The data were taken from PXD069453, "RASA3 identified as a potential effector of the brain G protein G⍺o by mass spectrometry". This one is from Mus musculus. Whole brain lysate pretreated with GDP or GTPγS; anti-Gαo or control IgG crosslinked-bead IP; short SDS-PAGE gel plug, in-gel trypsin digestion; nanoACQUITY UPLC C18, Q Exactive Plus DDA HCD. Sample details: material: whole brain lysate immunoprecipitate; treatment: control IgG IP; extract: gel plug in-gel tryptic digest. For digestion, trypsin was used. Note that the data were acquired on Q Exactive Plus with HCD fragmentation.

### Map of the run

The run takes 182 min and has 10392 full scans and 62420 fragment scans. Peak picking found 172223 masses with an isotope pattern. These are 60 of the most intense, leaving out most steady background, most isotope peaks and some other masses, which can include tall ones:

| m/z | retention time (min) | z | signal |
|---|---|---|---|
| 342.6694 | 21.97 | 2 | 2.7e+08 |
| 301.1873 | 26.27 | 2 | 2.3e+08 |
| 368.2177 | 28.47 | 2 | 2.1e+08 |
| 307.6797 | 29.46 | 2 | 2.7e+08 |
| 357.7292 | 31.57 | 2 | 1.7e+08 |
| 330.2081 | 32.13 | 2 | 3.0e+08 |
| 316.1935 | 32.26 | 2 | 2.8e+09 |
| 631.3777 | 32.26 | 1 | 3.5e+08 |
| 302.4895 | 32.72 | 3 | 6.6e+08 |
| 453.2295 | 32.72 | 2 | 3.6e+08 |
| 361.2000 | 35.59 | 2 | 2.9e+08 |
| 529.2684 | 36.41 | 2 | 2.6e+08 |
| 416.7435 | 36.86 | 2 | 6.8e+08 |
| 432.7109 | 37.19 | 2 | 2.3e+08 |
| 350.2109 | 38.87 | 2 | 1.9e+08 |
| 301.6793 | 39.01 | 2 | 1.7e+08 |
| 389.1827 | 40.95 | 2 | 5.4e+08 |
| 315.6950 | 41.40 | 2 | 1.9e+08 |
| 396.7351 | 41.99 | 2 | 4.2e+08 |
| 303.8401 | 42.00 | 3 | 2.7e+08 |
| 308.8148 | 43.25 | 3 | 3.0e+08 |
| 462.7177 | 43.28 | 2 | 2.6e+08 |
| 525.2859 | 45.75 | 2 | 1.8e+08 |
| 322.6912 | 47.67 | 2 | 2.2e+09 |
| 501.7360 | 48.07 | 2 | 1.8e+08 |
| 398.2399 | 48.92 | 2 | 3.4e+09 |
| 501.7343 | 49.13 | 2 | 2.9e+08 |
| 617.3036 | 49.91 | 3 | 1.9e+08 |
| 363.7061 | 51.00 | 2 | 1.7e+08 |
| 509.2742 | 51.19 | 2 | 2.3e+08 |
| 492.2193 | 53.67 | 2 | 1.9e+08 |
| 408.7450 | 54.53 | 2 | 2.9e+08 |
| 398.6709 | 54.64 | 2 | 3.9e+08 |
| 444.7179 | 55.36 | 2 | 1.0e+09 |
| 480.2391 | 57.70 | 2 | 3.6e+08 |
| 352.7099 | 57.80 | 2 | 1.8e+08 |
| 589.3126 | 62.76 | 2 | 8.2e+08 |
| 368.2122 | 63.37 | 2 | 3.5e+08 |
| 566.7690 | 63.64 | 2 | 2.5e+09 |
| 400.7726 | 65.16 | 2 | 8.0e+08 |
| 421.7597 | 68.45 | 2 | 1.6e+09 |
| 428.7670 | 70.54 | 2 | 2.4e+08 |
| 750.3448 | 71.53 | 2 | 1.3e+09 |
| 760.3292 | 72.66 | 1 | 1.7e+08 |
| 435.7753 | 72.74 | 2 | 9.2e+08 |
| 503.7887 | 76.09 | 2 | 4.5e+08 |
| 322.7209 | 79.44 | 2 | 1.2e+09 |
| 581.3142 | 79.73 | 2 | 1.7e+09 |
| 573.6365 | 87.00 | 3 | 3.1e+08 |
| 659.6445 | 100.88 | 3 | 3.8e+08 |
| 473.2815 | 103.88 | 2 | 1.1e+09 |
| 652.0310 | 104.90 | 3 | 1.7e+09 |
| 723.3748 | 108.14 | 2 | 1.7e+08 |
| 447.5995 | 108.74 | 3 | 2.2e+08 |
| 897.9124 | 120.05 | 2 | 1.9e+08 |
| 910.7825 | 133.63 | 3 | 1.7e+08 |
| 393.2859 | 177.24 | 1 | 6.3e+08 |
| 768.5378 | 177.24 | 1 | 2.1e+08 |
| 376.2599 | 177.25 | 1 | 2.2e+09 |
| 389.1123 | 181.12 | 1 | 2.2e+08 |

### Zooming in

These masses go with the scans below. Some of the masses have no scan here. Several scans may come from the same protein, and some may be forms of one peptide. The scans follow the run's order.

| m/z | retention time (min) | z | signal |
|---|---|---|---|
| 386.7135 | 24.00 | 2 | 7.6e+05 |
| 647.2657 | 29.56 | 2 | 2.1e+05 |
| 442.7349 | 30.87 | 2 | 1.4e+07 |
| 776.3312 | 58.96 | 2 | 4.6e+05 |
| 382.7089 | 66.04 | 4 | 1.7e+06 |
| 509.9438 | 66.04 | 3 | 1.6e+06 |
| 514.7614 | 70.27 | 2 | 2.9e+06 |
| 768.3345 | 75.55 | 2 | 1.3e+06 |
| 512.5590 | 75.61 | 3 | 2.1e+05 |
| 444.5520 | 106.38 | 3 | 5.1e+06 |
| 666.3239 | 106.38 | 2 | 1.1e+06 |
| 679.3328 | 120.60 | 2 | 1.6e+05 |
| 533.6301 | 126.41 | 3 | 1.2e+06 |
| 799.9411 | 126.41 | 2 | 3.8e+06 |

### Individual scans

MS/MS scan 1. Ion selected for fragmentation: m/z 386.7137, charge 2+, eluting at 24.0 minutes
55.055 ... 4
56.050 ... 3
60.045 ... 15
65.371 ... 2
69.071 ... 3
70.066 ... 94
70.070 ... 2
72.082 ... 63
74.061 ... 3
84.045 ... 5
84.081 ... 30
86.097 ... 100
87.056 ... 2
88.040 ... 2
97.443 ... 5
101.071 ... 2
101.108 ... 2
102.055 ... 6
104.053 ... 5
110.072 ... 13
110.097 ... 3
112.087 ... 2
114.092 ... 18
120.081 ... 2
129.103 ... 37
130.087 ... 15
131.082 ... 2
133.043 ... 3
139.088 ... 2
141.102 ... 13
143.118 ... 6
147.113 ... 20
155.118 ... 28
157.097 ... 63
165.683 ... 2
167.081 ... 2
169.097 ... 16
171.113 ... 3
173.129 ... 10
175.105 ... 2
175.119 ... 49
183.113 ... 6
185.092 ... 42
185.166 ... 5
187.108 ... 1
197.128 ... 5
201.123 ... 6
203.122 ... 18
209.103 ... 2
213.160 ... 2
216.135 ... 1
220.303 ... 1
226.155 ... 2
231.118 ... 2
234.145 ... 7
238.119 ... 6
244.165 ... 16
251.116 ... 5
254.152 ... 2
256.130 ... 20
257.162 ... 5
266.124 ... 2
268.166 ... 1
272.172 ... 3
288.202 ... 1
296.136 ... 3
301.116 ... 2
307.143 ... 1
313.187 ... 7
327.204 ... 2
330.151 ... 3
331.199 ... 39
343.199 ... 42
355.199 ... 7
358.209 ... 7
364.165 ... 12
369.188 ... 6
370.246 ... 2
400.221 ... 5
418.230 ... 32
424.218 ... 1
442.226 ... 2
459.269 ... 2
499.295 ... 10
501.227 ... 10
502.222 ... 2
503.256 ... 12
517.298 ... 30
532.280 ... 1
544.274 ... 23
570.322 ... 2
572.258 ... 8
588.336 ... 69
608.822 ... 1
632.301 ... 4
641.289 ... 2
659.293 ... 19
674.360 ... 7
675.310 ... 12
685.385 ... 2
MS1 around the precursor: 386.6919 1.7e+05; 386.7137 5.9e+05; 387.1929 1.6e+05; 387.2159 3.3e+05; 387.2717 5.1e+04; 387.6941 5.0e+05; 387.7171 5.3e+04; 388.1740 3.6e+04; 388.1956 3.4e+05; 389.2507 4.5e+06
Hits:
#1 SPAVSPSK | 99%
What each peak is: 60.045 (a1) | 70.066 (immonium P) | 72.082 (immonium V) | 84.081 (immonium K-NH3) | 101.108 (immonium K) | 129.103 (y1-H2O) | 130.087 (y1-NH3) | 141.102 (int. PA-CO) | 143.118 (int. AV-CO) | 147.113 (y1) | 157.097 (a2) | 167.081 (b2-H2O) | 169.097 (int. PA) | 171.113 (int. AV) | 185.092 (b2) | 187.108 (int. VS) | 216.135 (y2-H2O) | 234.145 (y2) | 238.119 (b3-H2O) | 256.130 (b3) | 268.166 (int. PAV) | 313.187 (y3-H2O) | 327.204 (a4) | 331.199 (y3) | 343.199 (y7^2) | 355.199 (b4) | 400.221 (y4-H2O) | 418.230 (y4) | 424.218 (b5-H2O) | 442.226 (b5) | 517.298 (y5) | 570.322 (y6-H2O) | 588.336 (y6) | 685.385 (y7)

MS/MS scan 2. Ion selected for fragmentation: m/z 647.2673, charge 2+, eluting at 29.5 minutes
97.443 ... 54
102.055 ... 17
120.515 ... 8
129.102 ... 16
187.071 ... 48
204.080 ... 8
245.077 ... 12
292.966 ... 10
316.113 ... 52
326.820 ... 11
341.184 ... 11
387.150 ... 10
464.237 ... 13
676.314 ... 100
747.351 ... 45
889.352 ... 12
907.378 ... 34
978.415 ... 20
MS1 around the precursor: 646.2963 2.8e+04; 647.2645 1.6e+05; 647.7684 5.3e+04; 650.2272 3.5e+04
Hits:
#1 ADEAC(cam)APDTESK | 99%
What each peak is: 102.055 (immonium E) | 129.102 (y1-H2O) | 187.071 (b2) | 245.077 (int. DE) | 316.113 (b3) | 387.150 (b4) | 464.237 (y4) | 676.314 (y6) | 747.351 (y7) | 907.378 (y8) | 978.415 (y9)

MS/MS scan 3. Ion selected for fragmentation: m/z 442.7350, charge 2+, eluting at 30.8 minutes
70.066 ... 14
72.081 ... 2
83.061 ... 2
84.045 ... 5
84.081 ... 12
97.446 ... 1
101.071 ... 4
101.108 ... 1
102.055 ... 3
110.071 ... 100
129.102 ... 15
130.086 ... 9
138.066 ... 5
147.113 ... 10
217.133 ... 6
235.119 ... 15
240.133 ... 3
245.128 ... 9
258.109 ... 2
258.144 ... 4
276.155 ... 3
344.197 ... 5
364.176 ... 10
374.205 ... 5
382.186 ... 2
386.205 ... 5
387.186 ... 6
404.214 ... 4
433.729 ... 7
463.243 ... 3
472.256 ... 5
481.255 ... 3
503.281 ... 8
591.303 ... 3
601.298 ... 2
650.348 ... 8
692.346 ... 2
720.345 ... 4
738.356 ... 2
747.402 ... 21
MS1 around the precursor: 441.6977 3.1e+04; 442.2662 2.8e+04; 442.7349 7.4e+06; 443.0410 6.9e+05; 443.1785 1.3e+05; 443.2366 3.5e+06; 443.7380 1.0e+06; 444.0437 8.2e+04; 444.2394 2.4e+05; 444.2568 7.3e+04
Hits:
#1 HPFVQEK | 99%
What each peak is: 70.066 (immonium P) | 72.081 (immonium V) | 84.045 (immonium E-H2O) | 84.081 (immonium K-NH3) | 101.071 (immonium Q) | 101.108 (immonium K) | 102.055 (immonium E) | 110.071 (immonium H) | 129.102 (y1-H2O) | 130.086 (y1-NH3) | 147.113 (y1) | 217.133 (int. PF-CO) | 235.119 (b2) | 245.128 (int. PF) | 258.109 (int. QE) | 258.144 (y2-H2O) | 276.155 (y2) | 344.197 (int. PFV) | 364.176 (b3-H2O) | 374.205 (y6^2) | 382.186 (b3) | 386.205 (y3-H2O) | 387.186 (y3-NH3) | 404.214 (y3) | 433.729 (parent-H2O^2) | 463.243 (b4-H2O) | 472.256 (int. PFVQ) | 481.255 (b4) | 503.281 (y4) | 591.303 (b5-H2O) | 601.298 (int. PFVQE) | 650.348 (y5) | 720.345 (b6-H2O) | 738.356 (b6) | 747.402 (y6)

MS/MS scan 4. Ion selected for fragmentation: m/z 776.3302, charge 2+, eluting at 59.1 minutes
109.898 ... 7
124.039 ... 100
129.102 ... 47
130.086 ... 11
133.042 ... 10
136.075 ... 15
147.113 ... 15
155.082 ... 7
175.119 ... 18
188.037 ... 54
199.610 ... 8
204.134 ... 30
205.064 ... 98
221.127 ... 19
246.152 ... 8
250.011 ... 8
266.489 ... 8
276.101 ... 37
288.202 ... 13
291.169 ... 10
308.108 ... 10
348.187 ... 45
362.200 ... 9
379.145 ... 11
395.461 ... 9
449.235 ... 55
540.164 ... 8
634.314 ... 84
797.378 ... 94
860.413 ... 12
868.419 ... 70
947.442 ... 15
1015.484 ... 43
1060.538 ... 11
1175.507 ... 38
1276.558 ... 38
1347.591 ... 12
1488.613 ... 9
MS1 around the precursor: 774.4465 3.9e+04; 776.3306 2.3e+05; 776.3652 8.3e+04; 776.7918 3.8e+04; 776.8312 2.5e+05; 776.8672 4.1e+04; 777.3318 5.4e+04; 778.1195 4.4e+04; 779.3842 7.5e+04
Hits:
#1 GM(ox)ATC(cam)FAYGQTGSGK | 99%
What each peak is: 129.102 (y1-H2O) | 130.086 (y1-NH3) | 133.042 (immonium C(cam)) | 136.075 (immonium Y) | 147.113 (y1) | 204.134 (y2) | 205.064 (b2) | 276.101 (b3) | 291.169 (y3) | 308.108 (int. C(cam)F) | 348.187 (y4) | 379.145 (int. C(cam)FA) | 449.235 (y5) | 634.314 (y7) | 797.378 (y8) | 868.419 (y9) | 1015.484 (y10) | 1175.507 (y11) | 1276.558 (y12) | 1347.591 (y13)

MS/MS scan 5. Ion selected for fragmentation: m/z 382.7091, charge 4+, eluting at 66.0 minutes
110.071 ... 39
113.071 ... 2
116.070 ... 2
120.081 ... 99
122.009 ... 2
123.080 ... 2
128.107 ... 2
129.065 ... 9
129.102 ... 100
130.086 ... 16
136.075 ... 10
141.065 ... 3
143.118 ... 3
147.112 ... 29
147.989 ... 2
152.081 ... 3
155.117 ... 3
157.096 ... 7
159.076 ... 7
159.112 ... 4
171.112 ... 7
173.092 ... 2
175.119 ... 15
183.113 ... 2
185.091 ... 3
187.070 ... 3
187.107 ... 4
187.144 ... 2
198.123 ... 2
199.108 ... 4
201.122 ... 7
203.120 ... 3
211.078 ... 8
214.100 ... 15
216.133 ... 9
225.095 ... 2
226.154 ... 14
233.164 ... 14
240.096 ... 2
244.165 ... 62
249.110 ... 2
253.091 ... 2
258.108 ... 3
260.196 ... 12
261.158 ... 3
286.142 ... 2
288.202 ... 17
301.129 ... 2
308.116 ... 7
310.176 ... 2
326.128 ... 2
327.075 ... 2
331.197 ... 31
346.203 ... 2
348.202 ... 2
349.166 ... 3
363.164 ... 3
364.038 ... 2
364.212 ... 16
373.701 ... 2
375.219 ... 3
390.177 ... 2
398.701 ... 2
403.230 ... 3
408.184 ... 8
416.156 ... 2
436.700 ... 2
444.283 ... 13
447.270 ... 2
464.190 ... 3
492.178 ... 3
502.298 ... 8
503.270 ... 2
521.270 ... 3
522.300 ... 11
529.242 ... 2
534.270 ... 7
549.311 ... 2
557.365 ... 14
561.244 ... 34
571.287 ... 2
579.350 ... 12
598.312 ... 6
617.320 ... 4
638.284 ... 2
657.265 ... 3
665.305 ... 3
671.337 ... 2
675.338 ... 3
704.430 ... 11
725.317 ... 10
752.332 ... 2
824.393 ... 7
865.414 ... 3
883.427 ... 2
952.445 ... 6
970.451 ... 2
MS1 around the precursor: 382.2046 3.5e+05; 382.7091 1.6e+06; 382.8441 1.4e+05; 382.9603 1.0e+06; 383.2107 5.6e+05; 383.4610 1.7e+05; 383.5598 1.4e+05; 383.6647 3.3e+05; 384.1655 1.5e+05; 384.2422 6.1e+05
Hits:
#1 VSKEQDHFLISPK | 99%
What each peak is: 110.071 (immonium H) | 120.081 (immonium F) | 129.102 (y1-H2O) | 130.086 (y1-NH3) | 147.112 (y1) | 157.096 (y3-H2O^2) | 159.112 (a2) | 183.113 (int. IS-H2O) | 185.091 (int. SP) | 187.107 (b2) | 198.123 (int. SK-H2O) | 201.122 (int. IS) | 216.133 (int. SK) | 226.154 (y2-H2O) | 233.164 (int. FL-CO) | 240.096 (int. EQ-H2O) | 244.165 (y2) | 253.091 (int. DH) | 258.108 (int. EQ) | 261.158 (int. FL) | 331.197 (y3) | 444.283 (y4) | 557.365 (y5) | 598.312 (y10-H2O^2) | 704.430 (y6) | 824.393 (b7)

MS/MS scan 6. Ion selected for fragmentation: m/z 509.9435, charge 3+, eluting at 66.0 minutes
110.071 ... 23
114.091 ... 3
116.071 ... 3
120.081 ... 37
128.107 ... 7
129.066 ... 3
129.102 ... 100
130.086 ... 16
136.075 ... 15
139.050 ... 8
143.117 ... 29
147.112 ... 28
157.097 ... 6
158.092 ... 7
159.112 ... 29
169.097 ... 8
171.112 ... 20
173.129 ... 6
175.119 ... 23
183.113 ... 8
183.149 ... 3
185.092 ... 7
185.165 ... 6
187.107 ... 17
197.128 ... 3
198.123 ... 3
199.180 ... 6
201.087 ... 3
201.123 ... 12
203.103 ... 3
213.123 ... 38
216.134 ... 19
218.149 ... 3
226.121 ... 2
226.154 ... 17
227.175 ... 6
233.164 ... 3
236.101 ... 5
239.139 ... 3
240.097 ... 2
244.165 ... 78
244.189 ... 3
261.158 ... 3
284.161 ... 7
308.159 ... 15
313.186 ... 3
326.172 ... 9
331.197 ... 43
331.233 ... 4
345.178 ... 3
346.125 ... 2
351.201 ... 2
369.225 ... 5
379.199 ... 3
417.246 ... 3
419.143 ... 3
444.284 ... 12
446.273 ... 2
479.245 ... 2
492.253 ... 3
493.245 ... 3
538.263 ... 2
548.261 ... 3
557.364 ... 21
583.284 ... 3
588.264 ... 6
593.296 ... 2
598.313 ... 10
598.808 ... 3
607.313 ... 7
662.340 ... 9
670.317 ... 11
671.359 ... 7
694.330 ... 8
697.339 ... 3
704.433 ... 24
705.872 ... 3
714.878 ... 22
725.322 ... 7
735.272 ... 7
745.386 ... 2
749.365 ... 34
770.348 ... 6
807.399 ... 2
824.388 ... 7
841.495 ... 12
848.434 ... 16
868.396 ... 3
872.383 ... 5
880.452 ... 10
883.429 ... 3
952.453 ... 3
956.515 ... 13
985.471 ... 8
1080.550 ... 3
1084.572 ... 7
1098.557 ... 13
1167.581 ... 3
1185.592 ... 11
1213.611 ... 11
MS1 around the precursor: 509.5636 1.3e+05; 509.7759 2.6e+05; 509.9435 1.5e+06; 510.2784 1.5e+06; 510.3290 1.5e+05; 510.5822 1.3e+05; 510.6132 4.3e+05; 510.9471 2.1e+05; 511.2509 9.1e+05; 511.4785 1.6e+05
The same neutral mass as scan 5, in a different charge state and at about the same time. Recurring here: that scan's b2, b7, y1, y2, y3, y4, y5 and y6.
Hits:
#1 VSKEQDHFLISPK | 99%
What each peak is: 110.071 (immonium H) | 120.081 (immonium F) | 129.102 (y1-H2O) | 130.086 (y1-NH3) | 147.112 (y1) | 157.097 (y3-H2O^2) | 159.112 (a2) | 169.097 (b2-H2O) | 173.129 (int. IS-CO) | 183.113 (int. IS-H2O) | 185.092 (int. SP) | 187.107 (b2) | 198.123 (int. SK-H2O) | 199.180 (int. LI-CO) | 201.123 (int. IS) | 216.134 (int. SK) | 226.154 (y2-H2O) | 227.175 (int. LI) | 233.164 (int. FL-CO) | 244.165 (y2) | 261.158 (int. FL) | 313.186 (y3-H2O) | 331.197 (y3) | 345.178 (int. SKE) | 444.284 (y4) | 557.364 (y5) | 598.313 (y10-H2O^2) | 607.313 (y10^2) | 671.359 (y11^2) | 704.433 (y6) | 705.872 (y12-H2O^2) | 714.878 (y12^2) | 824.388 (b7) | 841.495 (y7) | 956.515 (y8) | 1084.572 (y9) | 1213.611 (y10)

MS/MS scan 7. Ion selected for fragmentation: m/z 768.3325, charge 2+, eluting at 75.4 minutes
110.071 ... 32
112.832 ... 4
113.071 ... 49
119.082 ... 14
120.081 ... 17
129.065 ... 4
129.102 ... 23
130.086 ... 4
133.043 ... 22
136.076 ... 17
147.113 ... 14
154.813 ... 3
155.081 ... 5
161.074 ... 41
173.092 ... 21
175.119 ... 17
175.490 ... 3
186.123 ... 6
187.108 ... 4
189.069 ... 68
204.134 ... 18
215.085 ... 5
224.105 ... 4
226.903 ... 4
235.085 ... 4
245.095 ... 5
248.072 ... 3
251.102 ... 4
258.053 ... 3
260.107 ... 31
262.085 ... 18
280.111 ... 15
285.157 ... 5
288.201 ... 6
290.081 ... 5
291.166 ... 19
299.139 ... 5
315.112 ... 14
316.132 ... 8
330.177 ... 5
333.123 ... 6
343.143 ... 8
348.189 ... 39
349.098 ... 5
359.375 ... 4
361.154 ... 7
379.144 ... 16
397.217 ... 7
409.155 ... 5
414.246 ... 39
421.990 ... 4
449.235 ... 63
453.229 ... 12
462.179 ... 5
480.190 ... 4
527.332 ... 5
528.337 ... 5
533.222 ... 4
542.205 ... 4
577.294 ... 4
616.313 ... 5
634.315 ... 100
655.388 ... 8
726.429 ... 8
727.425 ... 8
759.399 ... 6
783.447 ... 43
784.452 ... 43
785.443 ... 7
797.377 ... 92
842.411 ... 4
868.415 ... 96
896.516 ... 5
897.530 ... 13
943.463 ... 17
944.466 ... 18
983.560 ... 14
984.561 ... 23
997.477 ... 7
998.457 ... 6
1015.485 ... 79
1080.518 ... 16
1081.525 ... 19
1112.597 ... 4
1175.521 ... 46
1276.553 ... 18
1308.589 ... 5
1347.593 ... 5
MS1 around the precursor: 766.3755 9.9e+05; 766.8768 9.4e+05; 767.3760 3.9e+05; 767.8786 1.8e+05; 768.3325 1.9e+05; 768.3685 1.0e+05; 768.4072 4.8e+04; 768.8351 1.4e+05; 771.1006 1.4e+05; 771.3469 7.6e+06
Against scan 4, the neutral mass is about 16.00 Da lighter. Recurring here: scan 4's y5, y7, y8, y9, y10, y11, y12 and y13. Moved by the same mass: scan 4's b2 to 189.069, b3 to 260.107.
Hits:
#1 GMATC(cam)FAYGQTGSGK | 99%
What each peak is: 120.081 (immonium F) | 129.102 (y1-H2O) | 130.086 (y1-NH3) | 133.043 (immonium C(cam)) | 136.076 (immonium Y) | 147.113 (y1) | 155.081 (int. AT-H2O) | 161.074 (a2) | 173.092 (int. AT) | 186.123 (y2-H2O) | 187.108 (y2-NH3) | 189.069 (b2) | 204.134 (y2) | 260.107 (b3) | 262.085 (int. TC(cam)) | 291.166 (y3) | 315.112 (int. ATC(cam)-H2O) | 330.177 (y4-H2O) | 333.123 (int. ATC(cam)) | 343.143 (b4-H2O) | 348.189 (y4) | 361.154 (b4) | 379.144 (int. C(cam)FA) | 409.155 (int. TC(cam)F) | 449.235 (y5) | 480.190 (int. ATC(cam)F) | 542.205 (int. C(cam)FAY) | 577.294 (y6) | 634.315 (y7) | 797.377 (y8) | 868.415 (y9) | 997.477 (y10-H2O) | 998.457 (y10-NH3) | 1015.485 (y10) | 1175.521 (y11) | 1276.553 (y12) | 1347.593 (y13)

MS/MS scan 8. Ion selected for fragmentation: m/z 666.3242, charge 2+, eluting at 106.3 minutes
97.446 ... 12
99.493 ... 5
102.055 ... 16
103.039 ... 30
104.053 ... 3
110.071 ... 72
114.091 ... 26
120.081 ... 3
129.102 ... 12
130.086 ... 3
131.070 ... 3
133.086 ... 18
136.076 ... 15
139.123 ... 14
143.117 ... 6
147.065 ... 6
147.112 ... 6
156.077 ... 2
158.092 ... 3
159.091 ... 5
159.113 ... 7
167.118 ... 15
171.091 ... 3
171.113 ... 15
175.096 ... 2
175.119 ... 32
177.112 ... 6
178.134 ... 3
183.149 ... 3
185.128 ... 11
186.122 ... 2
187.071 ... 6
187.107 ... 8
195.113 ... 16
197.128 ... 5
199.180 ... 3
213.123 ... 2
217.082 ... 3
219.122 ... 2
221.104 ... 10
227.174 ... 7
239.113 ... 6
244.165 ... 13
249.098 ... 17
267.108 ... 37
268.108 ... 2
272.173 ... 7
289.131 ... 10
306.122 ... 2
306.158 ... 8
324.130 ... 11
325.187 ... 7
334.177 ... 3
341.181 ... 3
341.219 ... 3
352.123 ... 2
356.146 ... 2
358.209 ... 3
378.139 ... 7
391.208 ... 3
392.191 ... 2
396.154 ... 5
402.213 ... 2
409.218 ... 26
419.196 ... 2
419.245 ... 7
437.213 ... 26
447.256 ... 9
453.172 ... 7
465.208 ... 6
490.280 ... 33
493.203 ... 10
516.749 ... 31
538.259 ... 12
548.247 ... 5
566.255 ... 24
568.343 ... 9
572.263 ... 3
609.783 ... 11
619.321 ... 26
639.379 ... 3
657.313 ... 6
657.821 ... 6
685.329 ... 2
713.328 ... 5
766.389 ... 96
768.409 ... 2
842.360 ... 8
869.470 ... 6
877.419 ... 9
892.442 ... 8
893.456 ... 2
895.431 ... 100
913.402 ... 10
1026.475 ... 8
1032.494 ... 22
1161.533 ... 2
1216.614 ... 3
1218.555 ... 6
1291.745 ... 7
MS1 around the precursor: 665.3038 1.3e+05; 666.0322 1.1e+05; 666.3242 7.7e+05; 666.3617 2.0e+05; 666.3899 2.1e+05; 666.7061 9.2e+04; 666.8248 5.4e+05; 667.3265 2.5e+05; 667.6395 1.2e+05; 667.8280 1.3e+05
Hits:
#1 LGEHEFEALMR | 99%
What each peak is: 102.055 (immonium E) | 104.053 (immonium M) | 110.071 (immonium H) | 120.081 (immonium F) | 143.117 (a2) | 158.092 (y1-NH3) | 171.113 (b2) | 175.119 (y1) | 185.128 (int. AL) | 187.071 (int. GE) | 239.113 (int. EH-CO) | 249.098 (int. EH-H2O) | 267.108 (int. EH) | 289.131 (y2-NH3) | 306.122 (int. GEH-H2O) | 306.158 (y2) | 324.130 (int. GEH) | 402.213 (y3-NH3) | 409.218 (a4) | 419.245 (y3) | 437.213 (b4) | 453.172 (int. GEHE) | 490.280 (y4) | 516.749 (y8^2) | 538.259 (a5) | 548.247 (b5-H2O) | 566.255 (b5) | 572.263 (y9-H2O^2) | 609.783 (y10^2) | 619.321 (y5) | 657.313 (parent-H2O^2) | 685.329 (a6) | 713.328 (b6) | 766.389 (y6) | 842.360 (b7) | 877.419 (y7-H2O) | 895.431 (y7) | 913.402 (b8) | 1032.494 (y8) | 1161.533 (y9) | 1218.555 (y10)

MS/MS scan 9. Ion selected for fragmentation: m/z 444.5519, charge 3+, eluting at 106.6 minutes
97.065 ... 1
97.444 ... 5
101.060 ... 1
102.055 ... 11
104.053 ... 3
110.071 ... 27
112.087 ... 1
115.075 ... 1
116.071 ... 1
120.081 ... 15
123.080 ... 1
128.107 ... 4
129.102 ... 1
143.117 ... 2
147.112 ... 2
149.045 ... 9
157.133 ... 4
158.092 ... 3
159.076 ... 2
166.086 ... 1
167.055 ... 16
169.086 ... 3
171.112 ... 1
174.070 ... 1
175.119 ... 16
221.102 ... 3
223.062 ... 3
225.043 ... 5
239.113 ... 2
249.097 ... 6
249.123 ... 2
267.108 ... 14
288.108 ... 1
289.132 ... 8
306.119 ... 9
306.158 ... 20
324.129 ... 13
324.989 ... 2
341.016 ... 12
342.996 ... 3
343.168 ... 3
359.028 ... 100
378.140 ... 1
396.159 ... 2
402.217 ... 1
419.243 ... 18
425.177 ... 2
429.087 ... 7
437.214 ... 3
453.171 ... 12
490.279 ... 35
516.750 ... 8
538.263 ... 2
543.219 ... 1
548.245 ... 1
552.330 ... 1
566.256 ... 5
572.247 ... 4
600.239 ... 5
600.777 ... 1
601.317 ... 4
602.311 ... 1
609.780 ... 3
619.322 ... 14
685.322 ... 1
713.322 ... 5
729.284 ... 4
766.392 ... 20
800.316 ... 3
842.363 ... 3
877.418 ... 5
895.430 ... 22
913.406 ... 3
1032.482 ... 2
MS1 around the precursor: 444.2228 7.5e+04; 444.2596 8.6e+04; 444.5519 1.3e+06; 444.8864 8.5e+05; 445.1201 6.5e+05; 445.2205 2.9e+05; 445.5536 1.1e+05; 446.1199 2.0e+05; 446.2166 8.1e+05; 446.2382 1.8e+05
Same neutral mass as scan 8, at another charge and at about the same time. Shared peaks include scan 8's y3, y4, y5, y6, y7, y8, y8^2 and y10^2.
Hits:
#1 LGEHEFEALMR | 99%
What each peak is: 102.055 (immonium E) | 104.053 (immonium M) | 110.071 (immonium H) | 112.087 (immonium R-NH3) | 120.081 (immonium F) | 143.117 (a2) | 158.092 (y1-NH3) | 171.112 (b2) | 175.119 (y1) | 239.113 (int. EH-CO) | 249.097 (int. EH-H2O) | 267.108 (int. EH) | 289.132 (y2-NH3) | 306.119 (int. GEH-H2O) | 306.158 (y2) | 324.129 (int. GEH) | 402.217 (y3-NH3) | 419.243 (y3) | 437.214 (b4) | 453.171 (int. GEHE) | 490.279 (y4) | 516.750 (y8^2) | 538.263 (a5) | 543.219 (int. EHEF) | 548.245 (b5-H2O) | 566.256 (b5) | 600.777 (y10-H2O^2) | 601.317 (y5-H2O) | 609.780 (y10^2) | 619.322 (y5) | 713.322 (b6) | 766.392 (y6) | 842.363 (b7) | 877.418 (y7-H2O) | 895.430 (y7) | 913.406 (b8) | 1032.482 (y8)

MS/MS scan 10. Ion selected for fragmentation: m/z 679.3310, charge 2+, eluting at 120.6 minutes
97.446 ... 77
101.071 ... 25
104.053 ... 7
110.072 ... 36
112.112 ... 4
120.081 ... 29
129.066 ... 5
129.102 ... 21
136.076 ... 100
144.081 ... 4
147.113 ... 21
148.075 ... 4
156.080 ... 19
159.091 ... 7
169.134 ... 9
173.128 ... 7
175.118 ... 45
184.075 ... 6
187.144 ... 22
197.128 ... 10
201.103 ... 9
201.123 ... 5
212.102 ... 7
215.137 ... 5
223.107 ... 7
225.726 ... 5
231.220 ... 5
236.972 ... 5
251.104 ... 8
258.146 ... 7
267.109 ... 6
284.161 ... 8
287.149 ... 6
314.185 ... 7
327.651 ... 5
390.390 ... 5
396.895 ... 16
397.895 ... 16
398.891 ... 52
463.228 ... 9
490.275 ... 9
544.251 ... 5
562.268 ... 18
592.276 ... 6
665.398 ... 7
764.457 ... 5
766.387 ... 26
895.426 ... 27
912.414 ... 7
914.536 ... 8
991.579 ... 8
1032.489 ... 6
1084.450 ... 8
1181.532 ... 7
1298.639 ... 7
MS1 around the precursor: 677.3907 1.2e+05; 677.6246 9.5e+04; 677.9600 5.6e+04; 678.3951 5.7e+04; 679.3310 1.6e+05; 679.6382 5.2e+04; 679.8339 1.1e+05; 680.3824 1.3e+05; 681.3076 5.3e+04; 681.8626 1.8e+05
Relative to scan 9, the neutral mass is about 26.01 Da heavier. Shared peaks include that scan's y1, y4, y6, y7 and y8. Shifted by that mass: scan 9's b2 to 197.128, b4 to 463.228, b5 to 592.276.
Hits:
#1 (+26)-LGEHEFEALMR | 80%
What each peak is: 104.053 (immonium M) | 110.072 (immonium H) | 112.112 (a1) | 120.081 (immonium F) | 169.134 (a2) | 175.118 (y1) | 197.128 (b2) | 463.228 (b4) | 490.275 (y4) | 592.276 (b5) | 766.387 (y6) | 895.426 (y7) | 1032.489 (y8)

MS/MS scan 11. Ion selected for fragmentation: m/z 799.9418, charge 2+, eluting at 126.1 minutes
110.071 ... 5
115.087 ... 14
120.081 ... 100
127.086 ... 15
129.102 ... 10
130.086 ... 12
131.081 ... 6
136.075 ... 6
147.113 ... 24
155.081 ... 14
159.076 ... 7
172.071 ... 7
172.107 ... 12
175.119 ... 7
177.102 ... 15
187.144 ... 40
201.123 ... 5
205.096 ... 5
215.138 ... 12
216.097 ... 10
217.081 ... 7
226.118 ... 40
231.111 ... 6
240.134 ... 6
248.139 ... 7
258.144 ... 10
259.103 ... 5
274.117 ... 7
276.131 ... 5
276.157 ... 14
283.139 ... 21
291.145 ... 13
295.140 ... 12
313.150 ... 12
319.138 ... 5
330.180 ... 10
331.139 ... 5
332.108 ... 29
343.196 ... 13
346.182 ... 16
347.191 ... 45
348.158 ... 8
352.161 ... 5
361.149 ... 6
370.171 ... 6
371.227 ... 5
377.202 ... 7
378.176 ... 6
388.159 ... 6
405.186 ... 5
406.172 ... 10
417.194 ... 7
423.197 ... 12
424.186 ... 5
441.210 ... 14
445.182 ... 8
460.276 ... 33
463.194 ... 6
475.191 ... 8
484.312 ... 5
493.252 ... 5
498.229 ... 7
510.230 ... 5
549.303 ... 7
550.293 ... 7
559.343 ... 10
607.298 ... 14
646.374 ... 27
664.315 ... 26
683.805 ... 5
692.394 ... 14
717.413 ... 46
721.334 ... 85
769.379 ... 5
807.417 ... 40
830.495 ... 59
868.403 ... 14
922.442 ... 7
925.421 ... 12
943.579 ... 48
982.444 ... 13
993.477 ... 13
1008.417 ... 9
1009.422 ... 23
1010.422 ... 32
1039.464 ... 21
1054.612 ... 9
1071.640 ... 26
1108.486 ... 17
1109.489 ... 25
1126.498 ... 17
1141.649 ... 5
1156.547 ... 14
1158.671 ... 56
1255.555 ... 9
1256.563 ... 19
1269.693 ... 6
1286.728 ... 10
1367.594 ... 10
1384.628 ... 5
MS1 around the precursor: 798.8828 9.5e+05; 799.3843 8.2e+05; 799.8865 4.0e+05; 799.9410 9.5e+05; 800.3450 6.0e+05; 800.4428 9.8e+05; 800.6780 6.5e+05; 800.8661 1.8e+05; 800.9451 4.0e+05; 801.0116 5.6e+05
Hits:
#1 SAGPQSQLLASVIAEK | 99%
What each peak is: 129.102 (y1-H2O) | 130.086 (y1-NH3) | 131.081 (a2) | 147.113 (y1) | 159.076 (b2) | 216.097 (b3) | 226.118 (int. AGP) | 258.144 (y2-H2O) | 276.157 (y2) | 283.139 (int. GPQ) | 295.140 (b4-H2O) | 313.150 (b4) | 347.191 (y3) | 370.171 (int. GPQS) | 371.227 (int. LASV) | 423.197 (b5-H2O) | 424.186 (b5-NH3) | 441.210 (b5) | 460.276 (y4) | 510.230 (b6-H2O) | 559.343 (y5) | 646.374 (y6) | 692.394 (y13^2) | 717.413 (y7) | 769.379 (b8) | 830.495 (y8) | 943.579 (y9) | 1054.612 (y10-NH3) | 1071.640 (y10) | 1141.649 (y11-NH3) | 1158.671 (y11) | 1269.693 (y12-NH3) | 1286.728 (y12)
Another precursor seems to contribute: GGGFGGGSSFGGGSGFSGGGFGGGGFGGGR/3 at m/z 800.35, with 172.071 (b3) | 175.119 (y1) | 319.138 (b4) | 346.182 (y4) | 493.252 (y5) | 664.315 (y8) | 721.334 (y9) | 868.403 (y10) | 925.421 (y11) | 982.444 (y12) | 1039.464 (y13) | 1126.498 (y14)

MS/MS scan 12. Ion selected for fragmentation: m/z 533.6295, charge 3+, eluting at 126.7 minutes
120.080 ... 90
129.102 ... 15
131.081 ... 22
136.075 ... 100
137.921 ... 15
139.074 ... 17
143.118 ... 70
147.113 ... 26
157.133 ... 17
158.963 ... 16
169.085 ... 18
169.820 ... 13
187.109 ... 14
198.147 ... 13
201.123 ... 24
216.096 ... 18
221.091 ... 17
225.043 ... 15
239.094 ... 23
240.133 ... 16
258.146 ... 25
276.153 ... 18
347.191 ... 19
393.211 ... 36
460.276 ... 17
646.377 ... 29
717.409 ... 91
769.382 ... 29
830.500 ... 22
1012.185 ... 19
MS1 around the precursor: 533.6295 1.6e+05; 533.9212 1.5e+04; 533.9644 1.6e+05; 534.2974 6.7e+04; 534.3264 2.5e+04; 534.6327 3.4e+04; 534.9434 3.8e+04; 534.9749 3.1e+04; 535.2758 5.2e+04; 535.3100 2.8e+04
Same neutral mass as scan 11, at another charge. Shared peaks include scan 11's b8, y1, y2, y3, y4, y6, y7 and y8.
Hits:
#1 SAGPQSQLLASVIAEK | 99%
What each peak is: 129.102 (y1-H2O) | 131.081 (a2) | 147.113 (y1) | 216.096 (b3) | 258.146 (y2-H2O) | 276.153 (y2) | 347.191 (y3) | 460.276 (y4) | 646.377 (y6) | 717.409 (y7) | 769.382 (b8) | 830.500 (y8)

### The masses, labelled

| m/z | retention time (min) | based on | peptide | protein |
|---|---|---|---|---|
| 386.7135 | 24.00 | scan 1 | SPAVSPSK | Add2 |
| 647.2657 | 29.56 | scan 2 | ADEAC(cam)APDTESK | Dgkg |
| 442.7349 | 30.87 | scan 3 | HPFVQEK | Add2 |
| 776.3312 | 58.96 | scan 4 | GM(ox)ATC(cam)FAYGQTGSGK | Kif2a (or a close relative) |
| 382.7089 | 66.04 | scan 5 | VSKEQDHFLISPK | Add2 |
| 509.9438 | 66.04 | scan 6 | VSKEQDHFLISPK | Add2 |
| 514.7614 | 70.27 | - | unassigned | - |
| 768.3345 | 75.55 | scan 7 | GMATC(cam)FAYGQTGSGK | Kif2a (or a close relative) |
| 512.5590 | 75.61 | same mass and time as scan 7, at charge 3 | GMATC(cam)FAYGQTGSGK | Kif2a (or a close relative) |
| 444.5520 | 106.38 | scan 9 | LGEHEFEALMR | Add2 |
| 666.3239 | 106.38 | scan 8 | LGEHEFEALMR | Add2 |
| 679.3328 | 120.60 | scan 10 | (+26)-LGEHEFEALMR (uncertain) | Add2, if the peptide is right |
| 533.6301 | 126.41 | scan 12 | SAGPQSQLLASVIAEK | Add2 |
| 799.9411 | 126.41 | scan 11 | SAGPQSQLLASVIAEK | Add2 |

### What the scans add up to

- Scans 1, 3, 5, 6, 8, 9, 11 and 12: 5 peptides of Beta-adducin (Add2, Q9QYB8). These scans cover residues 161-173, 360-370, 385-391, 512-527 and 614-621 of its 725 residues. Scan 10 may belong here too.